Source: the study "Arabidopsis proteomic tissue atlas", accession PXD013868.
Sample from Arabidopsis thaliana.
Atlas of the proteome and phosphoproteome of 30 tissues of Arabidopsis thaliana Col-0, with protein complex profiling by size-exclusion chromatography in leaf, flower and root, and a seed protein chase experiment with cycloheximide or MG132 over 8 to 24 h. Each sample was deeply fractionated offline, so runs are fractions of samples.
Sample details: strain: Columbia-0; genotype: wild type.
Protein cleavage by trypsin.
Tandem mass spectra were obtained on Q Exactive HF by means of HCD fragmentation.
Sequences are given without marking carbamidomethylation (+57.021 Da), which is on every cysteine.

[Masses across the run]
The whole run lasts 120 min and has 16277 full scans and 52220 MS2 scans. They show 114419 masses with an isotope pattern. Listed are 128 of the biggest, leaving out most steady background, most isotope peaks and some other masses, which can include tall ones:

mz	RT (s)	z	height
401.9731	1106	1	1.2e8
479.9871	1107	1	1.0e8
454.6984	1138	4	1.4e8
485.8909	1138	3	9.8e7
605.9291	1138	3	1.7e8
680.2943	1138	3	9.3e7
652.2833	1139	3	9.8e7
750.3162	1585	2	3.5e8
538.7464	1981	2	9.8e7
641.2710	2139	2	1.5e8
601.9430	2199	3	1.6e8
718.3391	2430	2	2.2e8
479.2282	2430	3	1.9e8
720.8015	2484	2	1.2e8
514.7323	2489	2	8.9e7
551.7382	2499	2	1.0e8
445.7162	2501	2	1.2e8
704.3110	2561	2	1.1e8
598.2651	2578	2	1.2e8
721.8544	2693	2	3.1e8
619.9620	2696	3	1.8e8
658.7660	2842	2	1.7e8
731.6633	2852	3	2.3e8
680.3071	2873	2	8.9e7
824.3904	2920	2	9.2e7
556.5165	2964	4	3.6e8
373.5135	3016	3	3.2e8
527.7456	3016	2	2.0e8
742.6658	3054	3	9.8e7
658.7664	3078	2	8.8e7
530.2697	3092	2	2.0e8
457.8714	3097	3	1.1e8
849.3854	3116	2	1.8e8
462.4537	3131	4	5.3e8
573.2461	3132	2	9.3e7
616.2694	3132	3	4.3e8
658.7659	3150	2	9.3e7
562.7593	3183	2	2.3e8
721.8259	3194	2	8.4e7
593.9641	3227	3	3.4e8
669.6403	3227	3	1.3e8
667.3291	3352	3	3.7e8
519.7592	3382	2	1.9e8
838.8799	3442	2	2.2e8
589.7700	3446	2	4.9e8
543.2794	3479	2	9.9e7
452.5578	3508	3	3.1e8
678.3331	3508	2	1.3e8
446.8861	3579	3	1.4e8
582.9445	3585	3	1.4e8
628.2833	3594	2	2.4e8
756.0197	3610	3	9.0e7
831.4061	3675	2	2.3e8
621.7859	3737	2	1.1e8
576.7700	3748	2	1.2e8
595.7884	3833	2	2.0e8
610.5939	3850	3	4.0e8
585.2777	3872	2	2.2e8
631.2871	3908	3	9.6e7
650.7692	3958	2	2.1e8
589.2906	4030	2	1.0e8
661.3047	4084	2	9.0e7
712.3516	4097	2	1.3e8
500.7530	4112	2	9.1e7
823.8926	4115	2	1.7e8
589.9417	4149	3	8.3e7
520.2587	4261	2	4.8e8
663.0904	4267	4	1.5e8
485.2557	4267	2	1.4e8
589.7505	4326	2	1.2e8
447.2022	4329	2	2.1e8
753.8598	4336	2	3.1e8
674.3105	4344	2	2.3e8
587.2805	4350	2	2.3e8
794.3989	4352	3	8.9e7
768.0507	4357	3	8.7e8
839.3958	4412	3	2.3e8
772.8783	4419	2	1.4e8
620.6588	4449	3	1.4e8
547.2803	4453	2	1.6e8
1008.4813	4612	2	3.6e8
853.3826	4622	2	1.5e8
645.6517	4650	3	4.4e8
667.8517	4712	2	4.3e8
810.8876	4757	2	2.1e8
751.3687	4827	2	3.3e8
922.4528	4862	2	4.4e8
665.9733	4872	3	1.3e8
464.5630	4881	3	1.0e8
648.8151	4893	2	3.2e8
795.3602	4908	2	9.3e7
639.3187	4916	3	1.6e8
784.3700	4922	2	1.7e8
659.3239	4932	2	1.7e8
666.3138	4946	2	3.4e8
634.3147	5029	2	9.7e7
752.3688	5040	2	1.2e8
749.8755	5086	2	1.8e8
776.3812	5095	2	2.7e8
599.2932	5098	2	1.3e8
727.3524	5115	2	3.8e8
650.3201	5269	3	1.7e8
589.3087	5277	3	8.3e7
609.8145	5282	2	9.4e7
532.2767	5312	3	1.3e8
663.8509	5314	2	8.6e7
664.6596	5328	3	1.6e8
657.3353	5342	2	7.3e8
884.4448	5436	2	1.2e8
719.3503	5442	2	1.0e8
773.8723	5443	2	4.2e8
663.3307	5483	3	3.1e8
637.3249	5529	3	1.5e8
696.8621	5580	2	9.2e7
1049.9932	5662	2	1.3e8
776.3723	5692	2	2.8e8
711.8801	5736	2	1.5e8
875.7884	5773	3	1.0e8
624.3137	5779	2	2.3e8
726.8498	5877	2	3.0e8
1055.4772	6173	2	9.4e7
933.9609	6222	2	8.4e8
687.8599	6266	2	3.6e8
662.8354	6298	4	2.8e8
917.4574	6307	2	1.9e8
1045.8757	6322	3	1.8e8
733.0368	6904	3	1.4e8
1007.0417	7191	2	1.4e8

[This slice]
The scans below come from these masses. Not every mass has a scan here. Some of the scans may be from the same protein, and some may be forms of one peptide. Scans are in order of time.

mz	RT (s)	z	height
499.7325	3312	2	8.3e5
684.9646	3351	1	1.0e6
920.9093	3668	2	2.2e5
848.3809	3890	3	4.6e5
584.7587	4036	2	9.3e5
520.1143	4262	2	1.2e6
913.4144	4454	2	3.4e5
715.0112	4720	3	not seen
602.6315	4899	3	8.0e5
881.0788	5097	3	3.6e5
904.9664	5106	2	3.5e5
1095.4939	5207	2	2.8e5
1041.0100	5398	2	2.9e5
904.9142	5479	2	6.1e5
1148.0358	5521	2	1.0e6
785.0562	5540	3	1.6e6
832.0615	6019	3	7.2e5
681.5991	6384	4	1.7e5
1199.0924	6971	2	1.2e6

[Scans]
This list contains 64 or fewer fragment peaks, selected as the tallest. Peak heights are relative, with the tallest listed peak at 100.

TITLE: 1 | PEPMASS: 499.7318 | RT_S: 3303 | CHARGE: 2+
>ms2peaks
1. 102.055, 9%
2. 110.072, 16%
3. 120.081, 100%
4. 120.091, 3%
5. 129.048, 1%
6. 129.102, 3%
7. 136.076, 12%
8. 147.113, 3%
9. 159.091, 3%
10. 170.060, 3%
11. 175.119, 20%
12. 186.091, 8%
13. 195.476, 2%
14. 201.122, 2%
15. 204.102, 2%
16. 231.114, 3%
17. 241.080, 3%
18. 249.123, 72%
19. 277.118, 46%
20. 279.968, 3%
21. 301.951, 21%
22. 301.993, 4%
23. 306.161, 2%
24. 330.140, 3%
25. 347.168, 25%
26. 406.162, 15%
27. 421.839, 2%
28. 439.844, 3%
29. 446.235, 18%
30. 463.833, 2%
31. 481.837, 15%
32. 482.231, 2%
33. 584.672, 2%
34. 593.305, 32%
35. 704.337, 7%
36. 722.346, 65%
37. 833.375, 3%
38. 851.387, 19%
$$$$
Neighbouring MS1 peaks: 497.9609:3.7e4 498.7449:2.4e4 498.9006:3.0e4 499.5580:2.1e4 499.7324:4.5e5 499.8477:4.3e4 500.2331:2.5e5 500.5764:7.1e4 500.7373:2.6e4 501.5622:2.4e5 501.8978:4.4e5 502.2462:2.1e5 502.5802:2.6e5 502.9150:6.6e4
Top candidate: FEEFVGDR (confidence 99%)
Protein: Cytochrome P450-like protein (F12B17_50, Q9LXB2)
Peak identities:
| m/z | ion |
|---|---|
| 102.055 | imm E |
| 120.081 | imm F |
| 175.119 | y1 |
| 249.123 | a2 |
| 277.118 | b2 |
| 330.140 | y3-NH3 |
| 347.168 | y3 |
| 406.162 | b3 |
| 446.235 | y4 |
| 593.305 | y5 |
| 704.337 | y6-H2O |
| 722.346 | y6 |
| 833.375 | y7-H2O |
| 851.387 | y7 |

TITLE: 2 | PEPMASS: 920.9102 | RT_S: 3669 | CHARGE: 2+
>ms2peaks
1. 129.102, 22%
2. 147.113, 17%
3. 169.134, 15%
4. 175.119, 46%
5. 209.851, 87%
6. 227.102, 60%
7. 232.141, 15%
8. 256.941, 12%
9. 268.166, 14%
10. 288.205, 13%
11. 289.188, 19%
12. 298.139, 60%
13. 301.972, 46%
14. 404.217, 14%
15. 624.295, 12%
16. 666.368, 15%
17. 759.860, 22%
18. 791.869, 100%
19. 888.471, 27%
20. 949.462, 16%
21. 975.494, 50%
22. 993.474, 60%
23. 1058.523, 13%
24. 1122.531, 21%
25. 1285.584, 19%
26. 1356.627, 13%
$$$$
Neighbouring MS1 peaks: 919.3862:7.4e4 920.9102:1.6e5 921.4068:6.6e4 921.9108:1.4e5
Top candidate: EEPEAYM[Oxidation]SPAM[Oxidation]DAVLR (confidence 99%)
Protein: RNA-binding KH domain-containing protein PEPPER (PEP, Q9SZH4)
Peak identities:
| m/z | ion |
|---|---|
| 175.119 | y1 |
| 288.205 | y2 |
| 298.139 | int PEA |
| 791.869 | y14++ |
| 888.471 | y8 |
| 975.494 | y9 |
| 1122.531 | y10 |
| 1285.584 | y11 |
| 1356.627 | y12 |

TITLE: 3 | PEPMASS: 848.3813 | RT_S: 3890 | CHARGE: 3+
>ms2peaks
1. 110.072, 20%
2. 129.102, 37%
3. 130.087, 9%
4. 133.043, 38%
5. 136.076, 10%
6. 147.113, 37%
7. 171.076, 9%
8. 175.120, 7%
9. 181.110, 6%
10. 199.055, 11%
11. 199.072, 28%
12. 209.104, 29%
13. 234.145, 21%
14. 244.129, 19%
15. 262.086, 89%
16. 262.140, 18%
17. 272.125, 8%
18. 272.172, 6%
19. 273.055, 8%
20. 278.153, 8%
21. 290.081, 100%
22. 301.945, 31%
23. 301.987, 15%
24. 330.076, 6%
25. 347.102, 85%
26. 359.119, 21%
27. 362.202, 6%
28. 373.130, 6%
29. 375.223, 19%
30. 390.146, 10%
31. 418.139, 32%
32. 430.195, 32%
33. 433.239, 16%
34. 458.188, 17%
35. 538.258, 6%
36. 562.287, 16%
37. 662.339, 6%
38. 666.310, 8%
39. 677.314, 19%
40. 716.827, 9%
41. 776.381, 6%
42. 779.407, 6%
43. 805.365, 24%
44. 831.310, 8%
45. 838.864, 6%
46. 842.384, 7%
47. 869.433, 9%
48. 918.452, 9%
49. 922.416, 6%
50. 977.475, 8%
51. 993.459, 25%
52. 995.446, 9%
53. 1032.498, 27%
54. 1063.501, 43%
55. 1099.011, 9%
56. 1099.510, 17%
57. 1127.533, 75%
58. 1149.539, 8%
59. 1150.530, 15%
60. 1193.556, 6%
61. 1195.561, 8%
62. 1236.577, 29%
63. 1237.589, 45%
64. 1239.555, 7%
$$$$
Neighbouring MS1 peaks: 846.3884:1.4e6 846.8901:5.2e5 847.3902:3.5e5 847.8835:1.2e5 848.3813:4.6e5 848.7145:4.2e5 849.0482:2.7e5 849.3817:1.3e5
Top candidate: CEGAGDSESVLDKYNLQDEAQSK (confidence 99%)
Protein: Uncharacterized protein At4g26450 (At4g26450, P0CB21)
Peak identities:
| m/z | ion |
|---|---|
| 129.102 | y1-H2O |
| 130.087 | y1-NH3 |
| 133.043 | a1 |
| 136.076 | imm Y |
| 147.113 | y1 |
| 234.145 | y2 |
| 244.129 | int DK |
| 262.086 | a2 |
| 290.081 | b2 |
| 347.102 | b3 |
| 362.202 | y3 |
| 390.146 | a4 |
| 418.139 | b4 |
| 433.239 | y4 |
| 562.287 | y5 |
| 662.339 | y11++ |
| 677.314 | y6 |
| 776.381 | y13++ |
| 805.365 | y7 |
| 842.384 | prec-H2O+++ |
| 869.433 | y15++ |
| 918.452 | y8 |
| 977.475 | y17++ |
| 1032.498 | y9 |
| 1063.501 | y19++ |
| 1099.011 | y20++ |
| 1099.510 | y20++ iso1 |
| 1127.533 | y21++ |
| 1195.561 | y10 |
Probably co-isolated: ADDGVSGVATEEDAVMK (2+, m/z 847.38): y2 278.153, b4 359.119, b5 458.188, y8 922.416, y9 993.459, y11 1149.539, y12 1236.577

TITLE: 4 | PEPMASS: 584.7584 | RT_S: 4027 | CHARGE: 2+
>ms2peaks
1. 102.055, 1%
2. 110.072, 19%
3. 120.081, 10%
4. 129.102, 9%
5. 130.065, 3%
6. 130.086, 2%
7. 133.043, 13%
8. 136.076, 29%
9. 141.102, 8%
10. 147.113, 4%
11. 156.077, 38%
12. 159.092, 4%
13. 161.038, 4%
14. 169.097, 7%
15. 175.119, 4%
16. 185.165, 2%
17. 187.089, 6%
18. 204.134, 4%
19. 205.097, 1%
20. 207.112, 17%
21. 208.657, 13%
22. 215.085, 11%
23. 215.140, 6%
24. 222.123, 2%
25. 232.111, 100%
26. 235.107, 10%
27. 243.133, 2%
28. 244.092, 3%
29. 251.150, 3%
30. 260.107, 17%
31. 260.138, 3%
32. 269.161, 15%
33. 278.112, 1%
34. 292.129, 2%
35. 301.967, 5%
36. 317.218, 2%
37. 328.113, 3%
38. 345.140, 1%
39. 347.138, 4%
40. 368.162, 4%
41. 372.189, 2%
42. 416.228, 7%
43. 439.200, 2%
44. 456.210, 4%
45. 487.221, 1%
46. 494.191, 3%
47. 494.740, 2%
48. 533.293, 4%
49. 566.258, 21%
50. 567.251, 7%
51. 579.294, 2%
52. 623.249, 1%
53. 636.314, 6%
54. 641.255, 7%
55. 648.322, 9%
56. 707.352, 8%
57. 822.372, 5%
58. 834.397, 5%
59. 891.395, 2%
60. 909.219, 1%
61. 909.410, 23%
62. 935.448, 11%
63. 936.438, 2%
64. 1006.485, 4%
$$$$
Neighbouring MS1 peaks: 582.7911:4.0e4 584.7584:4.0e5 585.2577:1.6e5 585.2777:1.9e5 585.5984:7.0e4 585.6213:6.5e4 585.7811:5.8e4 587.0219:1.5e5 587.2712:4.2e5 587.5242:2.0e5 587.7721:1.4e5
Top candidate: CVSDAGYFIH (confidence 99%)
Protein: Pectin acetylesterase 11 (PAE11, Q9FH82) (or a close relative)
Peak identities:
| m/z | ion |
|---|---|
| 110.072 | imm H |
| 120.081 | imm F |
| 133.043 | a1 |
| 136.076 | imm Y |
| 156.077 | y1 |
| 232.111 | a2 |
| 244.092 | int DAG |
| 251.150 | y2-H2O |
| 260.107 | b2 |
| 269.161 | y2 |
| 292.129 | int AGY |
| 347.138 | b3 |
| 368.162 | int GYF |
| 416.228 | y3 |
| 439.200 | int AGYF |
| 579.294 | y4 |
| 636.314 | y5 |
| 707.352 | y6 |
| 822.372 | y7 |
| 891.395 | y8-H2O |
| 909.410 | y8 |

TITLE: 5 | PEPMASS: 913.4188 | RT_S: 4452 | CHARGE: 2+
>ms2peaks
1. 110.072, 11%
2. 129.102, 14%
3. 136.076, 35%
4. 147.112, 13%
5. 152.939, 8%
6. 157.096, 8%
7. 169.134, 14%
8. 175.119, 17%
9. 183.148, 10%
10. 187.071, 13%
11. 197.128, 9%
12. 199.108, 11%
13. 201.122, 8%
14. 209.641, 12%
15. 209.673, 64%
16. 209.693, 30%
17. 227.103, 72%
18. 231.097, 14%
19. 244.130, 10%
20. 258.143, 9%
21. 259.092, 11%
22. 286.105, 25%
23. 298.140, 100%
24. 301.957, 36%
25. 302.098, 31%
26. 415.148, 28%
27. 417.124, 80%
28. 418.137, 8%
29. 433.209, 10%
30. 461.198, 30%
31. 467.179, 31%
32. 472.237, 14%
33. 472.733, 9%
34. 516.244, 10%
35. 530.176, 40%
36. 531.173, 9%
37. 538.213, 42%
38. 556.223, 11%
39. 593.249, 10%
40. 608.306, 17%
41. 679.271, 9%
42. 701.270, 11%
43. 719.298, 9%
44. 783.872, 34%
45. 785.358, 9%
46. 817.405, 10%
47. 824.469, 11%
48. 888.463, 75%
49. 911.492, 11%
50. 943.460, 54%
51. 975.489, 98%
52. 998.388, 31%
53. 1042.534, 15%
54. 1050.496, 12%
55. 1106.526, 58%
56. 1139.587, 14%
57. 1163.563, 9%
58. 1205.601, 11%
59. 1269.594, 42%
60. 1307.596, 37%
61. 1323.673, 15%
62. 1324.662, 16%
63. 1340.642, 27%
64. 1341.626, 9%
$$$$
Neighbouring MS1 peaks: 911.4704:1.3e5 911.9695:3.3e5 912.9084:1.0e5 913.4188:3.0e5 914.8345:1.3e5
Top candidate: EEPEAYMSPAM[Oxidation]DAVLR isolated at M+1 (confidence 90%)
Protein: RNA-binding KH domain-containing protein PEPPER (PEP, Q9SZH4)
Peak identities:
| m/z | ion |
|---|---|
| 136.076 | imm Y |
| 175.119 | y1 |
| 231.097 | a2 |
| 259.092 | b2 |
| 298.140 | int PEA |
| 467.179 | b4-H2O |
| 538.213 | b5-H2O |
| 556.223 | b5 |
| 701.270 | b6-H2O |
| 719.298 | b6 |
| 783.872 | y14++ |
| 824.469 | y8-CH4SO |
| 888.463 | y8 |
| 911.492 | y9-CH4SO |
| 975.489 | y9 |
| 1042.534 | y10-CH4SO |
| 1106.526 | y10 |
| 1205.601 | y11-CH4SO |
| 1269.594 | y11 |
| 1340.642 | y12 |

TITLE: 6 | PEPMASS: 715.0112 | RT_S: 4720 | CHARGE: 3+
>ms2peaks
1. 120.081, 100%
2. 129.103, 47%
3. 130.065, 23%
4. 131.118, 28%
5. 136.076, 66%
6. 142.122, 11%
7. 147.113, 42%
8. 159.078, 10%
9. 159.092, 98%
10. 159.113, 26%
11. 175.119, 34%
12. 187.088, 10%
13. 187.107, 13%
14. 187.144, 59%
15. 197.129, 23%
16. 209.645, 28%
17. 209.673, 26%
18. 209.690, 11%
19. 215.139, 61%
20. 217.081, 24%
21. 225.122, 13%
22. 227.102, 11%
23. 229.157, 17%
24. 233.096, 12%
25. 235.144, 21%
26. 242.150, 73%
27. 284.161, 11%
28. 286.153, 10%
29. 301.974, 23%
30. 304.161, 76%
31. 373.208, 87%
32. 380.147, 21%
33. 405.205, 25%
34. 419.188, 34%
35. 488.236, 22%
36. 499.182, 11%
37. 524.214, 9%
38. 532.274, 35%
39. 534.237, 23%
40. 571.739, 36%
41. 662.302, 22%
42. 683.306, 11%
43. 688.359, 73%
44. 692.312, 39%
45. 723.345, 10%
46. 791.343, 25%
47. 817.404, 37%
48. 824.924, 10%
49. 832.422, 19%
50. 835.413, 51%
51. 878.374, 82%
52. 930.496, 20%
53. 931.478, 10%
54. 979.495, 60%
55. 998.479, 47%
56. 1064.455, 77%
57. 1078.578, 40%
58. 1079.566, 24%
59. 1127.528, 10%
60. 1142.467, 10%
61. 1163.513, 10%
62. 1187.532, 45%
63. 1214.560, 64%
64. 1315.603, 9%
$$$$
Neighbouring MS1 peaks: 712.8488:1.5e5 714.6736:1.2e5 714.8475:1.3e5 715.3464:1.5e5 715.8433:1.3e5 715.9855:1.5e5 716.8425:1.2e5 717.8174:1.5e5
Top candidate: KNIGQFSGFVWSEQEEEK isolated at M+1 (confidence 99%)
Protein: DEK domain-containing chromatin-associated protein 1 (DEK1, Q9SMM8)
Peak identities:
| m/z | ion |
|---|---|
| 120.081 | imm F |
| 129.103 | y1-H2O |
| 147.113 | y1 |
| 159.092 | imm W |
| 405.205 | y3 |
| 524.214 | y8-NH3++ |
| 534.237 | y4 |
| 662.302 | y5 |
| 791.343 | y6 |
| 832.422 | b8 |
| 878.374 | y7 |
| 979.495 | b9 |
| 1064.455 | y8 |
| 1078.578 | b10 |
| 1163.513 | y9 |

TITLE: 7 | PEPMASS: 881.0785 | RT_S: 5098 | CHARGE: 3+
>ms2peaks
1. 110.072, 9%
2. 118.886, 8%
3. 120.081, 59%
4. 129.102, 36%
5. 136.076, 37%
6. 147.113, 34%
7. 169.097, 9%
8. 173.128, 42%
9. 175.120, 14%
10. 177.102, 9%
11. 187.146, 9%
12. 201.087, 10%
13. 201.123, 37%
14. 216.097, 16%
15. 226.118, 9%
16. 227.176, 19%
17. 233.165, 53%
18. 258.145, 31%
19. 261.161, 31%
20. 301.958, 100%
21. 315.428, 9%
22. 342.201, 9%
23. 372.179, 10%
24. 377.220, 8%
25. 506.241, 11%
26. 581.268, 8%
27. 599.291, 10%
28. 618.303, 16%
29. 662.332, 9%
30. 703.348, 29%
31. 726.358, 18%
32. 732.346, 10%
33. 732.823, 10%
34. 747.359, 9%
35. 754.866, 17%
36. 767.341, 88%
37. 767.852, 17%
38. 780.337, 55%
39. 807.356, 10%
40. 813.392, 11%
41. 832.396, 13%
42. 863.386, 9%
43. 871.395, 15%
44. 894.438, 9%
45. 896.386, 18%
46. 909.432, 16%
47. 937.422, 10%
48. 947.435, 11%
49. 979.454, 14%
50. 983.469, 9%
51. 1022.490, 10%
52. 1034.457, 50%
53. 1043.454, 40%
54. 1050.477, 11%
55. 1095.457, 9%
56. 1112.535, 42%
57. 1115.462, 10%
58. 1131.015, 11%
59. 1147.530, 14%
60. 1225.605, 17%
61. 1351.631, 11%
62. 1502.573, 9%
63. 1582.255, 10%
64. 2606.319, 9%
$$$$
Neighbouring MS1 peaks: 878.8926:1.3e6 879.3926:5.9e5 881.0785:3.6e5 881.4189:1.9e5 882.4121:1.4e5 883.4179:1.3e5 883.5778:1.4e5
Top candidate: AFHEQLSVAEITNSAFEPASM[Dioxidation]MAK (confidence 20%); else AFHEQLSVAEITNSAFEPASMM[Dioxidation]AK (confidence 15%); else something else (confidence 65%)
Protein: Tubulin alpha-2 chain (TUBA2, B9DGT7) (or a close relative), if the peptide is right
Peak identities for the leading candidate:
| m/z | ion |
|---|---|
| 110.072 | imm H |
| 120.081 | imm F |
| 129.102 | y1-H2O |
| 147.113 | y1 |
| 201.123 | y2-NH3 |
| 258.145 | int SVA |
| 726.358 | b6 |
| 767.341 | y7 |
| 813.392 | b7 |
| 894.438 | b8-H2O |
| 896.386 | y8 |
| 1043.454 | y9 |
| 1112.535 | b10 |

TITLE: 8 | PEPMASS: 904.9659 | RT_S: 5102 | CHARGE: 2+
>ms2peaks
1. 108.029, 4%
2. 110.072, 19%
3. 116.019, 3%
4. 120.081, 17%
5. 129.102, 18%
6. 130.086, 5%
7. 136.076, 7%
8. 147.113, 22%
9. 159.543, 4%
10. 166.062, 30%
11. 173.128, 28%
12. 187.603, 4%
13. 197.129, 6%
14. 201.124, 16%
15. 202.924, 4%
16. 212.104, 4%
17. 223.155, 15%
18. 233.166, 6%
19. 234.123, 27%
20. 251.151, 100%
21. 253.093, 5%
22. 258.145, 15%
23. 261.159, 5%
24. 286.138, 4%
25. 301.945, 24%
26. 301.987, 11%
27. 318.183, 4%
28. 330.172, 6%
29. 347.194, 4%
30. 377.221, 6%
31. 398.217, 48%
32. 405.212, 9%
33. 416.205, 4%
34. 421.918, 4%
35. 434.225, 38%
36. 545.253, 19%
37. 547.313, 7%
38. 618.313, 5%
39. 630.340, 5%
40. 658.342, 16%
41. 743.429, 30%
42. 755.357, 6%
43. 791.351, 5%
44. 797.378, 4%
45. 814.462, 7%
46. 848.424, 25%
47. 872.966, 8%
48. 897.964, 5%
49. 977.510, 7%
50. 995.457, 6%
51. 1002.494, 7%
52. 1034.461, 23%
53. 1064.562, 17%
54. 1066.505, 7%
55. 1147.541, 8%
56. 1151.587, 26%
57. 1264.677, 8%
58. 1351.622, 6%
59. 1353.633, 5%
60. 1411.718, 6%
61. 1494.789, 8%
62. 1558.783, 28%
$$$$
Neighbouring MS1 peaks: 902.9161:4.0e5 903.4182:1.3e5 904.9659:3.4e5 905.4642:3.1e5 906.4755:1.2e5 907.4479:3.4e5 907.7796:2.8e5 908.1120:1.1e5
Top candidate: IHFM[Oxidation]LSSYAPVISAEK (confidence 99%)
Protein: Tubulin alpha-2 chain (TUBA2, B9DGT7) (or a close relative)
Peak identities:
| m/z | ion |
|---|---|
| 110.072 | imm H |
| 120.081 | imm F |
| 129.102 | y1-H2O |
| 130.086 | y1-NH3 |
| 136.076 | imm Y |
| 147.113 | y1 |
| 173.128 | int LS-CO |
| 197.129 | int PV |
| 201.124 | int LS |
| 223.155 | a2 |
| 251.151 | b2 |
| 258.145 | y2-H2O |
| 347.194 | y3 |
| 398.217 | b3 |
| 434.225 | y4 |
| 545.253 | b4 |
| 547.313 | y5 |
| 630.340 | a5 |
| 658.342 | b5 |
| 743.429 | y7 |
| 814.462 | y8 |
| 848.424 | y15++ |
| 872.966 | prec-CH4SO++ |
| 995.457 | b8 |
| 1064.562 | y10 |
| 1066.505 | b9 |
| 1151.587 | y11 |
| 1264.677 | y12 |
| 1411.718 | y13 |
| 1494.789 | y14-CH4SO |
| 1558.783 | y14 |

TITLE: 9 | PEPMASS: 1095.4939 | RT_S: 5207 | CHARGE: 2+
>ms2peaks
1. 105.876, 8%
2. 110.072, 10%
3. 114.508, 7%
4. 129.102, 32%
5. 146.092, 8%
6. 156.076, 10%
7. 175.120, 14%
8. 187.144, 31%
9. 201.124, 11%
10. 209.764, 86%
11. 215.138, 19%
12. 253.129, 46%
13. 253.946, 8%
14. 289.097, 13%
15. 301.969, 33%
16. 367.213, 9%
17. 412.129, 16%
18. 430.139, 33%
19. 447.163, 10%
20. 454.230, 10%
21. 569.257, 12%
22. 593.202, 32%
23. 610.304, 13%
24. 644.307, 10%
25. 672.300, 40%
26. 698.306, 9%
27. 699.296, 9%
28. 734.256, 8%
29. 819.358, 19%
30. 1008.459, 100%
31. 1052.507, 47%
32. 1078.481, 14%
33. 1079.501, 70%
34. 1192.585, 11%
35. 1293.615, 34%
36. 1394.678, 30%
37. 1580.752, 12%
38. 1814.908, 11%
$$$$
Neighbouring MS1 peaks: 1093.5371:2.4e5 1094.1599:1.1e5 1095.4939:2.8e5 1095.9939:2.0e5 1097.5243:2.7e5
Top candidate: QCSAYWTTLAPNVEDYSGK (confidence 99%)
Protein: Protein EARLY-RESPONSIVE TO DEHYDRATION 7, chloroplastic (ERD7, O48832)
Peak identities:
| m/z | ion |
|---|---|
| 129.102 | y1-H2O |
| 187.144 | int TL-CO |
| 215.138 | int TL |
| 289.097 | b2 |
| 430.139 | b4-NH3 |
| 447.163 | b4 |
| 454.230 | y4 |
| 569.257 | y5 |
| 593.202 | b5-NH3 |
| 698.306 | y6 |
| 1008.459 | y9 |
| 1079.501 | y10 |
| 1192.585 | y11 |
| 1394.678 | y13 |
| 1580.752 | y14 |

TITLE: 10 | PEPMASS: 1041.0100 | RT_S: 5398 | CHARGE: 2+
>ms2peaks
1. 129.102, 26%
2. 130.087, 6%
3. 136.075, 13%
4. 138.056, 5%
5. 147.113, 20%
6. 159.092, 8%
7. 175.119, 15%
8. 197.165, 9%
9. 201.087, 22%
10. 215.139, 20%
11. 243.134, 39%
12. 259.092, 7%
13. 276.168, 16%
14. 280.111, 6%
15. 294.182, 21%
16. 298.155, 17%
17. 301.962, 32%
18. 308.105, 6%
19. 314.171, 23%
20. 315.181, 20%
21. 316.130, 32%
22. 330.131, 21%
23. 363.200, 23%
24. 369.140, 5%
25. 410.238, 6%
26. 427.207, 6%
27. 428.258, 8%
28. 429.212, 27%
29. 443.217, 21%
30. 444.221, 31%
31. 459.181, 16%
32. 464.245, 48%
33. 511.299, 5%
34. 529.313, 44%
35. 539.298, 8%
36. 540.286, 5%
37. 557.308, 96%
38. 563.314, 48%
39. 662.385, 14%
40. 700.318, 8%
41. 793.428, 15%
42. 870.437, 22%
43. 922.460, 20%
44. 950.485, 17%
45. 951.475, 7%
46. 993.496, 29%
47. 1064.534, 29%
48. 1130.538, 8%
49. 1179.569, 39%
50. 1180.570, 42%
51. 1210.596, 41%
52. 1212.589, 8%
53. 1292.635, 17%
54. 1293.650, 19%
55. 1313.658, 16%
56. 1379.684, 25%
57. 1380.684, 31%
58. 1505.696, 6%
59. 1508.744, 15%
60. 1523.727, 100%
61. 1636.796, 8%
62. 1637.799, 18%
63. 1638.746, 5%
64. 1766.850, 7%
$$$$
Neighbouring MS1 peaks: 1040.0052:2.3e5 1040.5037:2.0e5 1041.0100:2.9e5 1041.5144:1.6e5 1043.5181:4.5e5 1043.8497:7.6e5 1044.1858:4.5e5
Top candidate: IEAEEQSLDAAEMVVTSTR isolated at M+2 (confidence 99%)
Protein: Sucrose-phosphate synthase 4 (SPS4, F4JLK2)
Peak identities:
| m/z | ion |
|---|---|
| 175.119 | y1 |
| 215.139 | a2 |
| 243.134 | b2 |
| 276.168 | y2 |
| 314.171 | b3 |
| 330.131 | int EAE |
| 363.200 | y3 |
| 443.217 | b4 |
| 464.245 | y4 |
| 563.314 | y5 |
| 662.385 | y6 |
| 700.318 | b6 |
| 793.428 | y7 |
| 922.460 | y8 |
| 993.496 | y9 |
| 1064.534 | y10 |
| 1179.569 | y11 |
| 1180.570 | y11 iso1 |
| 1292.635 | y12 |
| 1293.650 | y12 iso1 |
| 1379.684 | y13 |
| 1380.684 | y13 iso1 |
| 1636.796 | y15 |
| 1637.799 | y15 iso1 |

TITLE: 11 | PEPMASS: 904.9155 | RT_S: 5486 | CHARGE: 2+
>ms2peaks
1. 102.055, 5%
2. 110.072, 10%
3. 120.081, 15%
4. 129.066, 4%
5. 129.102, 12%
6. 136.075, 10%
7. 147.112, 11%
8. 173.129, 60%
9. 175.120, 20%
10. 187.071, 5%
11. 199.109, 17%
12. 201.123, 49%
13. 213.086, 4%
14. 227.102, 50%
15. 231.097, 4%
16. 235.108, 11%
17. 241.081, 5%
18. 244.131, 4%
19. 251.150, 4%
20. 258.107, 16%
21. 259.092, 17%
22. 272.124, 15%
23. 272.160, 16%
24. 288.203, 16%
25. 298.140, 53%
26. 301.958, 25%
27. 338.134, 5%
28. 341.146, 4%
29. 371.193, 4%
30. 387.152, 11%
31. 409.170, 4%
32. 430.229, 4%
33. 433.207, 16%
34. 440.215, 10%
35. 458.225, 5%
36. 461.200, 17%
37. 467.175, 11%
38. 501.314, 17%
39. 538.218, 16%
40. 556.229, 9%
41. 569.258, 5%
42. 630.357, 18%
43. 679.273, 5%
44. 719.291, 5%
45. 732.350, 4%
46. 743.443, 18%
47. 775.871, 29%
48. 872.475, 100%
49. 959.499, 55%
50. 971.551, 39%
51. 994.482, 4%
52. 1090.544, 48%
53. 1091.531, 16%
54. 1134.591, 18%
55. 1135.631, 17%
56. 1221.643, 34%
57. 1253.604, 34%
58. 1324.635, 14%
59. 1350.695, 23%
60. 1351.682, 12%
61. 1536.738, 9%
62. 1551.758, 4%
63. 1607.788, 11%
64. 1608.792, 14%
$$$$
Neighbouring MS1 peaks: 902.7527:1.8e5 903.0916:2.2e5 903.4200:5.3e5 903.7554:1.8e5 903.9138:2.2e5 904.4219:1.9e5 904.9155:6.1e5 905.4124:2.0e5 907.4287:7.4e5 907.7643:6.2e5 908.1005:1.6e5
Against scan 2, the neutral mass is about 31.99 Da lighter. Recurring here: that scan's y1 and y2. Shifted by that mass, divided by the ion's charge: scan 2's y10 to 1090.544, y11 to 1253.604, y12 to 1324.635, y14++ to 775.871.
Top candidate: EEPEAYMSPAMDAVLR (confidence 99%)
Protein: RNA-binding KH domain-containing protein PEPPER (PEP, Q9SZH4)
Peak identities:
| m/z | ion |
|---|---|
| 102.055 | a1 |
| 136.075 | imm Y |
| 175.120 | y1 |
| 231.097 | a2 |
| 241.081 | b2-H2O |
| 259.092 | b2 |
| 288.203 | y2 |
| 298.140 | int PEA |
| 338.134 | b3-H2O |
| 467.175 | b4-H2O |
| 538.218 | b5-H2O |
| 556.229 | b5 |
| 679.273 | int PEAYMS |
| 719.291 | b6 |
| 775.871 | y14++ |
| 872.475 | y8 |
| 959.499 | y9 |
| 1090.544 | y10 |
| 1253.604 | y11 |
| 1324.635 | y12 |
Probably co-isolated: TVAGEESYVELENVIR (2+, m/z 904.46): b2 201.123, b3 272.160, b5 458.225, y4 501.314, y5 630.357, y6 743.443, y8 971.551, y10 1221.643, y11 1350.695, y14 1607.788

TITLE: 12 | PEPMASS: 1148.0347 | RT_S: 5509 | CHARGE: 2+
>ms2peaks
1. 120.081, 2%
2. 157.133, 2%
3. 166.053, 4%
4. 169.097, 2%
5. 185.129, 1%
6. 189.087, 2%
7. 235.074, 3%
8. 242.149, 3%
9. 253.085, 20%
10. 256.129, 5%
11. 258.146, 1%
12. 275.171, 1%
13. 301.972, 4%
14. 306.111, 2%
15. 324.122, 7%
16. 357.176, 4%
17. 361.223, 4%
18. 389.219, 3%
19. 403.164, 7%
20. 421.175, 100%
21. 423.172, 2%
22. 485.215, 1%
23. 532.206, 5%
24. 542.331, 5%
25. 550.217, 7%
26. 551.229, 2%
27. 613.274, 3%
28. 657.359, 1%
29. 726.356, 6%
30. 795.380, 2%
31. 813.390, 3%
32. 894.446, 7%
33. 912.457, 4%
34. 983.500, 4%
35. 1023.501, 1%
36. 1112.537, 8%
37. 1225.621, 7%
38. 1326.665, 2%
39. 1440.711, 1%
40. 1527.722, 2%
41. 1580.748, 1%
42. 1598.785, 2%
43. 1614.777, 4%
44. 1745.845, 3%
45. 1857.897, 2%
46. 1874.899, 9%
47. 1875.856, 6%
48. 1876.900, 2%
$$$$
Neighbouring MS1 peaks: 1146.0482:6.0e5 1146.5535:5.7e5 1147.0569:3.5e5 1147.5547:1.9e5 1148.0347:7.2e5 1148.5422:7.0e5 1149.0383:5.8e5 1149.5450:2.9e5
Top candidate: AFHEQLSVAEITNSAFEPASM[Oxidation] (confidence 99%)
Protein: Tubulin alpha-2 chain (TUBA2, B9DGT7) (or a close relative)
Peak identities:
| m/z | ion |
|---|---|
| 120.081 | imm F |
| 166.053 | y1 |
| 169.097 | int PA |
| 189.087 | y2-CH4SO |
| 235.074 | y2-H2O |
| 242.149 | int QL |
| 253.085 | y2 |
| 256.129 | int PAS |
| 258.146 | int SVA |
| 306.111 | y3-H2O |
| 324.122 | y3 |
| 357.176 | y4-CH4SO |
| 403.164 | y4-H2O |
| 421.175 | y4 |
| 485.215 | b4 |
| 532.206 | y5-H2O |
| 550.217 | y5 |
| 613.274 | b5 |
| 726.356 | b6 |
| 795.380 | b7-H2O |
| 813.390 | b7 |
| 894.446 | b8-H2O |
| 912.457 | b8 |
| 983.500 | b9 |
| 1112.537 | b10 |
| 1225.621 | b11 |
| 1326.665 | b12 |
| 1440.711 | b13 |
| 1598.785 | b15 |
| 1745.845 | b16 |
| 1874.899 | b17 |

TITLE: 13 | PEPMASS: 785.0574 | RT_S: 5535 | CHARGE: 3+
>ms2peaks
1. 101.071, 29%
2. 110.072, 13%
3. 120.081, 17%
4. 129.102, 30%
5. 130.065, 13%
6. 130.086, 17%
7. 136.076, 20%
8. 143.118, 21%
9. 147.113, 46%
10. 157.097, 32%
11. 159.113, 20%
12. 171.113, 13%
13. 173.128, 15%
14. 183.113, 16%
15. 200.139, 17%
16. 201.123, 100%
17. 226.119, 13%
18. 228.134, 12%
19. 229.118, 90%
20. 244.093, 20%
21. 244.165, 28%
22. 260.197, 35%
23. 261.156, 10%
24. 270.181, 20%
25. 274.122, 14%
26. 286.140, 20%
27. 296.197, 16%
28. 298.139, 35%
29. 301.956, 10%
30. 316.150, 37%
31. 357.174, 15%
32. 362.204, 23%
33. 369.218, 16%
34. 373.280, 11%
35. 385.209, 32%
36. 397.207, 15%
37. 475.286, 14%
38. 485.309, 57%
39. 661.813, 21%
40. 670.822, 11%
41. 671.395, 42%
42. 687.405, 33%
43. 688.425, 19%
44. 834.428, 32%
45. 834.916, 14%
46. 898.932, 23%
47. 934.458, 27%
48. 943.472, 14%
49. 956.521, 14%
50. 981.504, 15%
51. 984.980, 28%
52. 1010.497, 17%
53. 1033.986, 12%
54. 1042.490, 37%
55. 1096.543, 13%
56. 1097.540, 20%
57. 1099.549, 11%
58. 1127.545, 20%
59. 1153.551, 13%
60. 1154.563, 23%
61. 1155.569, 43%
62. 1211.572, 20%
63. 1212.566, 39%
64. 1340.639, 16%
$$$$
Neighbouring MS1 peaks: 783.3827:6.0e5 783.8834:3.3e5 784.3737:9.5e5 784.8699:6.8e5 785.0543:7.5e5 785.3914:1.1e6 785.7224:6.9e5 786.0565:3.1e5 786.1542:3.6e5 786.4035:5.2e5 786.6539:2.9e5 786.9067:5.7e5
Top candidate: VGLDTAEAQHLM[Oxidation]DGLDWPGAIK (confidence 99%)
Protein: Alpha/beta-Hydrolases superfamily protein (At2g32520, A0A1P8AZN3)
Peak identities:
| m/z | ion |
|---|---|
| 101.071 | imm Q |
| 110.072 | imm H |
| 129.102 | a2 |
| 130.086 | y1-NH3 |
| 147.113 | y1 |
| 157.097 | b2 |
| 226.119 | int PGA |
| 260.197 | y2 |
| 270.181 | b3 |
| 286.140 | int GLD |
| 385.209 | b4 |
| 485.309 | y5 |
| 671.395 | y6 |
| 898.932 | y16++ |
| 934.458 | y17++ |
| 956.521 | y9 |
| 984.980 | y18++ |
| 1010.497 | y19-CH4SO++ |
| 1033.986 | y19-NH3++ |
| 1042.490 | y19++ |
| 1127.545 | y21++ |

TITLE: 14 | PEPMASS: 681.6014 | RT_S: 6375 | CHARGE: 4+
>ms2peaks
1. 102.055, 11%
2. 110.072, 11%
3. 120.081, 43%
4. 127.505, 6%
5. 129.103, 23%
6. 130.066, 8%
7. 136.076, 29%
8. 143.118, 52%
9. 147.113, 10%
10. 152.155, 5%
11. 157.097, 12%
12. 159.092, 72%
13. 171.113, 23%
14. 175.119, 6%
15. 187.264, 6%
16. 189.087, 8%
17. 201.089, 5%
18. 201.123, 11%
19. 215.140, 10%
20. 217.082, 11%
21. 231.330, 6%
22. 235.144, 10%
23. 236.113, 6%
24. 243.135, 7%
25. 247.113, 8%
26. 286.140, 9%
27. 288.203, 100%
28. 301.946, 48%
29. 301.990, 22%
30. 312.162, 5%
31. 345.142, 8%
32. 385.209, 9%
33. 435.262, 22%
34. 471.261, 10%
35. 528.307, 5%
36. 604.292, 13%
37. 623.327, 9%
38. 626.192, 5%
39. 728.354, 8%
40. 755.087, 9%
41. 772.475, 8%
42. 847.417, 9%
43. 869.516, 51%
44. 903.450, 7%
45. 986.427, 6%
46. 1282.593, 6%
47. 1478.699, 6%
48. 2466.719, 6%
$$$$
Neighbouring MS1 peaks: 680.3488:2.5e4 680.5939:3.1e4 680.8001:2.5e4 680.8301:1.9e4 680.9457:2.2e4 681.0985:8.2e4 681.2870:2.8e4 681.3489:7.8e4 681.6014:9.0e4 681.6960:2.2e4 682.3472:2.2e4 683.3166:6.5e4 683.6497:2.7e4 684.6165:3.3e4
Top candidate: VGLDTAEAQHLMDGLDWPGAIKDIR isolated at M+2 (confidence 90%)
Protein: Alpha/beta-Hydrolases superfamily protein (At2g32520, A0A1P8AZN3)
Peak identities:
| m/z | ion |
|---|---|
| 102.055 | imm E |
| 110.072 | imm H |
| 129.103 | a2 |
| 143.118 | int GL-CO |
| 157.097 | b2 |
| 159.092 | imm W |
| 171.113 | int GL |
| 175.119 | y1 |
| 189.087 | int DT-CO |
| 217.082 | int DT |
| 286.140 | int GLD |
| 288.203 | y2 |
| 385.209 | b4 |
| 435.262 | y8++ |
| 528.307 | y9++ |
| 772.475 | y7 |
| 869.516 | y8 |

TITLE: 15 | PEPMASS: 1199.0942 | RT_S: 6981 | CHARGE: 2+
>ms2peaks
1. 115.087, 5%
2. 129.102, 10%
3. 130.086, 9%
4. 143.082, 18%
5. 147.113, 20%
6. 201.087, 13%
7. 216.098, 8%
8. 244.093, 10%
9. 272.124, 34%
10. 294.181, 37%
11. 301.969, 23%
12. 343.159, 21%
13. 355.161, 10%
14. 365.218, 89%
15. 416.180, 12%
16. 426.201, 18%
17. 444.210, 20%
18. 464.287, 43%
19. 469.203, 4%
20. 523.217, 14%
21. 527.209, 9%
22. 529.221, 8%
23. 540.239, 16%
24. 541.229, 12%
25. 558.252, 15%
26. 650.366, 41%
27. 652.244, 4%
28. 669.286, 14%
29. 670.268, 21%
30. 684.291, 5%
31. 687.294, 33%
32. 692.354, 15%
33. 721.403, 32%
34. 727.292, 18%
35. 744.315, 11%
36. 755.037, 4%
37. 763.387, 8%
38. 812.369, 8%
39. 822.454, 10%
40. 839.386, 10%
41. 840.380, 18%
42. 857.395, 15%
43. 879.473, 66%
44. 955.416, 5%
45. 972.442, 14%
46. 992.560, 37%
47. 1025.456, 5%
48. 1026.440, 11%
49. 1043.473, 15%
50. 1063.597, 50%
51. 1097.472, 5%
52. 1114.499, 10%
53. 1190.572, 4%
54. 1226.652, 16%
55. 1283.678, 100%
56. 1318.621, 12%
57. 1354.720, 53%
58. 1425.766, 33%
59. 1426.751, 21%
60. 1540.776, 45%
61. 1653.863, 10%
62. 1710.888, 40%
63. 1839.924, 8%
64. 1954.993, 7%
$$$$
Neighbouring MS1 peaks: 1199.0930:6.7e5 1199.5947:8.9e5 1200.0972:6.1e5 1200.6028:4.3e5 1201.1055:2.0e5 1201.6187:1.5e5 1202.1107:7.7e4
Top candidate: AAEATNEGLDAAGYALGTAWVAFK (confidence 99%)
Protein: Protein EARLY-RESPONSIVE TO DEHYDRATION 7, chloroplastic (ERD7, O48832)
Peak identities:
| m/z | ion |
|---|---|
| 115.087 | a2 |
| 129.102 | y1-H2O |
| 130.086 | y1-NH3 |
| 143.082 | b2 |
| 147.113 | y1 |
| 201.087 | int AE |
| 216.098 | int TN |
| 244.093 | int NE |
| 272.124 | b3 |
| 294.181 | y2 |
| 343.159 | b4 |
| 365.218 | y3 |
| 416.180 | int EATN |
| 426.201 | b5-H2O |
| 444.210 | b5 |
| 464.287 | y4 |
| 540.239 | b6-H2O |
| 541.229 | b6-NH3 |
| 558.252 | b6 |
| 650.366 | y5 |
| 669.286 | b7-H2O |
| 670.268 | b7-NH3 |
| 687.294 | b7 |
| 721.403 | y6 |
| 727.292 | b8-NH3 |
| 744.315 | b8 |
| 822.454 | y7 |
| 839.386 | b9-H2O |
| 840.380 | b9-NH3 |
| 857.395 | b9 |
| 879.473 | y8 |
| 992.560 | y9 |
| 1025.456 | b11-H2O |
| 1026.440 | b11-NH3 |
| 1043.473 | b11 |
| 1063.597 | y10 |
| 1097.472 | b12-NH3 |
| 1114.499 | b12 |
| 1190.572 | prec-NH3++ |
| 1226.652 | y11 |
| 1283.678 | y12 |
| 1354.720 | y13 |
| 1425.766 | y14 |
| 1540.776 | y15 |
| 1653.863 | y16 |
| 1710.888 | y17 |
| 1839.924 | y18 |

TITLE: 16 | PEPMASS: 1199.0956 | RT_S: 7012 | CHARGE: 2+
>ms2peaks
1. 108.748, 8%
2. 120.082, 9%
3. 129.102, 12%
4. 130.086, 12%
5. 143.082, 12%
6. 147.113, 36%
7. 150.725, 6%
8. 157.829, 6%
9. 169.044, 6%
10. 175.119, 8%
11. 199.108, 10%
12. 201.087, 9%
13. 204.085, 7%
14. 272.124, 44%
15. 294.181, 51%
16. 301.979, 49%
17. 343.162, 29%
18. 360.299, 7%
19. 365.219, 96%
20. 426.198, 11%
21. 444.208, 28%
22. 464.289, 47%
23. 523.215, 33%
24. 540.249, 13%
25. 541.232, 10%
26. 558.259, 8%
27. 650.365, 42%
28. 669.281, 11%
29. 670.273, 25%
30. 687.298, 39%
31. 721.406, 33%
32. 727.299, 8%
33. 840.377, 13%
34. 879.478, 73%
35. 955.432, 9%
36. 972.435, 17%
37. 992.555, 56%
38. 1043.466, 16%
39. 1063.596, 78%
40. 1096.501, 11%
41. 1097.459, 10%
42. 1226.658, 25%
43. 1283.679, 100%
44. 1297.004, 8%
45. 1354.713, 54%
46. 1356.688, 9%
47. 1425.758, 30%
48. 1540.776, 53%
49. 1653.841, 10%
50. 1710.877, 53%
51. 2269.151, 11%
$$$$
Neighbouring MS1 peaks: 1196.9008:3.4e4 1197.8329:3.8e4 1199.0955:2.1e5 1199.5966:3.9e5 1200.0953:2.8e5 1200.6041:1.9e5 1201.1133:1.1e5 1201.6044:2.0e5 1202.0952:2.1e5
The same precursor as scan 15. The peaks in common include that scan's y10, y11, y12, y13, y14, y15, y16 and y17.
Top candidate: AAEATNEGLDAAGYALGTAWVAFK (confidence 99%)
Protein: Protein EARLY-RESPONSIVE TO DEHYDRATION 7, chloroplastic (ERD7, O48832)
Peak identities:
| m/z | ion |
|---|---|
| 120.082 | imm F |
| 129.102 | y1-H2O |
| 130.086 | y1-NH3 |
| 143.082 | b2 |
| 147.113 | y1 |
| 201.087 | int AE |
| 272.124 | b3 |
| 294.181 | y2 |
| 343.162 | b4 |
| 365.219 | y3 |
| 426.198 | b5-H2O |
| 444.208 | b5 |
| 464.289 | y4 |
| 540.249 | b6-H2O |
| 541.232 | b6-NH3 |
| 558.259 | b6 |
| 650.365 | y5 |
| 669.281 | b7-H2O |
| 670.273 | b7-NH3 |
| 687.298 | b7 |
| 721.406 | y6 |
| 727.299 | b8-NH3 |
| 840.377 | b9-NH3 |
| 879.478 | y8 |
| 972.435 | b10 |
| 992.555 | y9 |
| 1043.466 | b11 |
| 1063.596 | y10 |
| 1096.501 | b12-H2O |
| 1097.459 | b12-NH3 |
| 1226.658 | y11 |
| 1283.679 | y12 |
| 1354.713 | y13 |
| 1425.758 | y14 |
| 1540.776 | y15 |
| 1653.841 | y16 |
| 1710.877 | y17 |

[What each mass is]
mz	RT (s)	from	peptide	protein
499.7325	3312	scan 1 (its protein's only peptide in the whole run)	FEEFVGDR	Cytochrome P450-like protein (Q9LXB2) (rests on one peptide)
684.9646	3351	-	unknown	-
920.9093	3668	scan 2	EEPEAYM[Oxidation]SPAM[Oxidation]DAVLR	PEP
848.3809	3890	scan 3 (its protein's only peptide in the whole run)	CEGAGDSESVLDKYNLQDEAQSK	At4g26450 (rests on one peptide)
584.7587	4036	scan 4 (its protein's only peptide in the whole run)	CVSDAGYFIH	PAE11 (or a close relative) (rests on one peptide)
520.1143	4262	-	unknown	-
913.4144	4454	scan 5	EEPEAYMSPAM[Oxidation]DAVLR isolated at M+1	PEP
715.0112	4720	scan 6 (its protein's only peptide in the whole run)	KNIGQFSGFVWSEQEEEK isolated at M+1	DEK1 (rests on one peptide)
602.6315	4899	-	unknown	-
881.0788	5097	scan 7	AFHEQLSVAEITNSAFEPASM[Dioxidation]MAK (only a guess)	TUBA2 (or a close relative), if the peptide is right
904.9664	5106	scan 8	IHFM[Oxidation]LSSYAPVISAEK	TUBA2 (or a close relative)
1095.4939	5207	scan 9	QCSAYWTTLAPNVEDYSGK	ERD7
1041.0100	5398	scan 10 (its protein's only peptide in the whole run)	IEAEEQSLDAAEMVVTSTR isolated at M+2	SPS4 (rests on one peptide)
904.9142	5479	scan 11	EEPEAYMSPAMDAVLR	PEP
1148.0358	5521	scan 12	AFHEQLSVAEITNSAFEPASM[Oxidation]	TUBA2 (or a close relative)
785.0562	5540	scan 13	VGLDTAEAQHLM[Oxidation]DGLDWPGAIK	Alpha/beta-Hydrolases superfamily protein (A0A1P8AZN3)
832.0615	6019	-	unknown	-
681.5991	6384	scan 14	VGLDTAEAQHLMDGLDWPGAIKDIR isolated at M+2	Alpha/beta-Hydrolases superfamily protein (A0A1P8AZN3)
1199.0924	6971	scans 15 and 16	AAEATNEGLDAAGYALGTAWVAFK	ERD7

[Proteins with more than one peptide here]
- Scans 8 and 12: 2 peptides of Tubulin alpha-2 chain (TUBA2, B9DGT7). These scans cover residues 265-301 of its 450 residues. Each could also come from a close relative. Scan 7 may belong here too.
- Scans 9, 15 and 16: 2 peptides of Protein EARLY-RESPONSIVE TO DEHYDRATION 7, chloroplastic (ERD7, O48832). These scans cover residues 235-253 and 399-422 of its 452 residues.
- Scans 13 and 14: 2 peptides of Alpha/beta-Hydrolases superfamily protein (At2g32520, A0A1P8AZN3). These scans cover residues 148-172 of its 317 residues.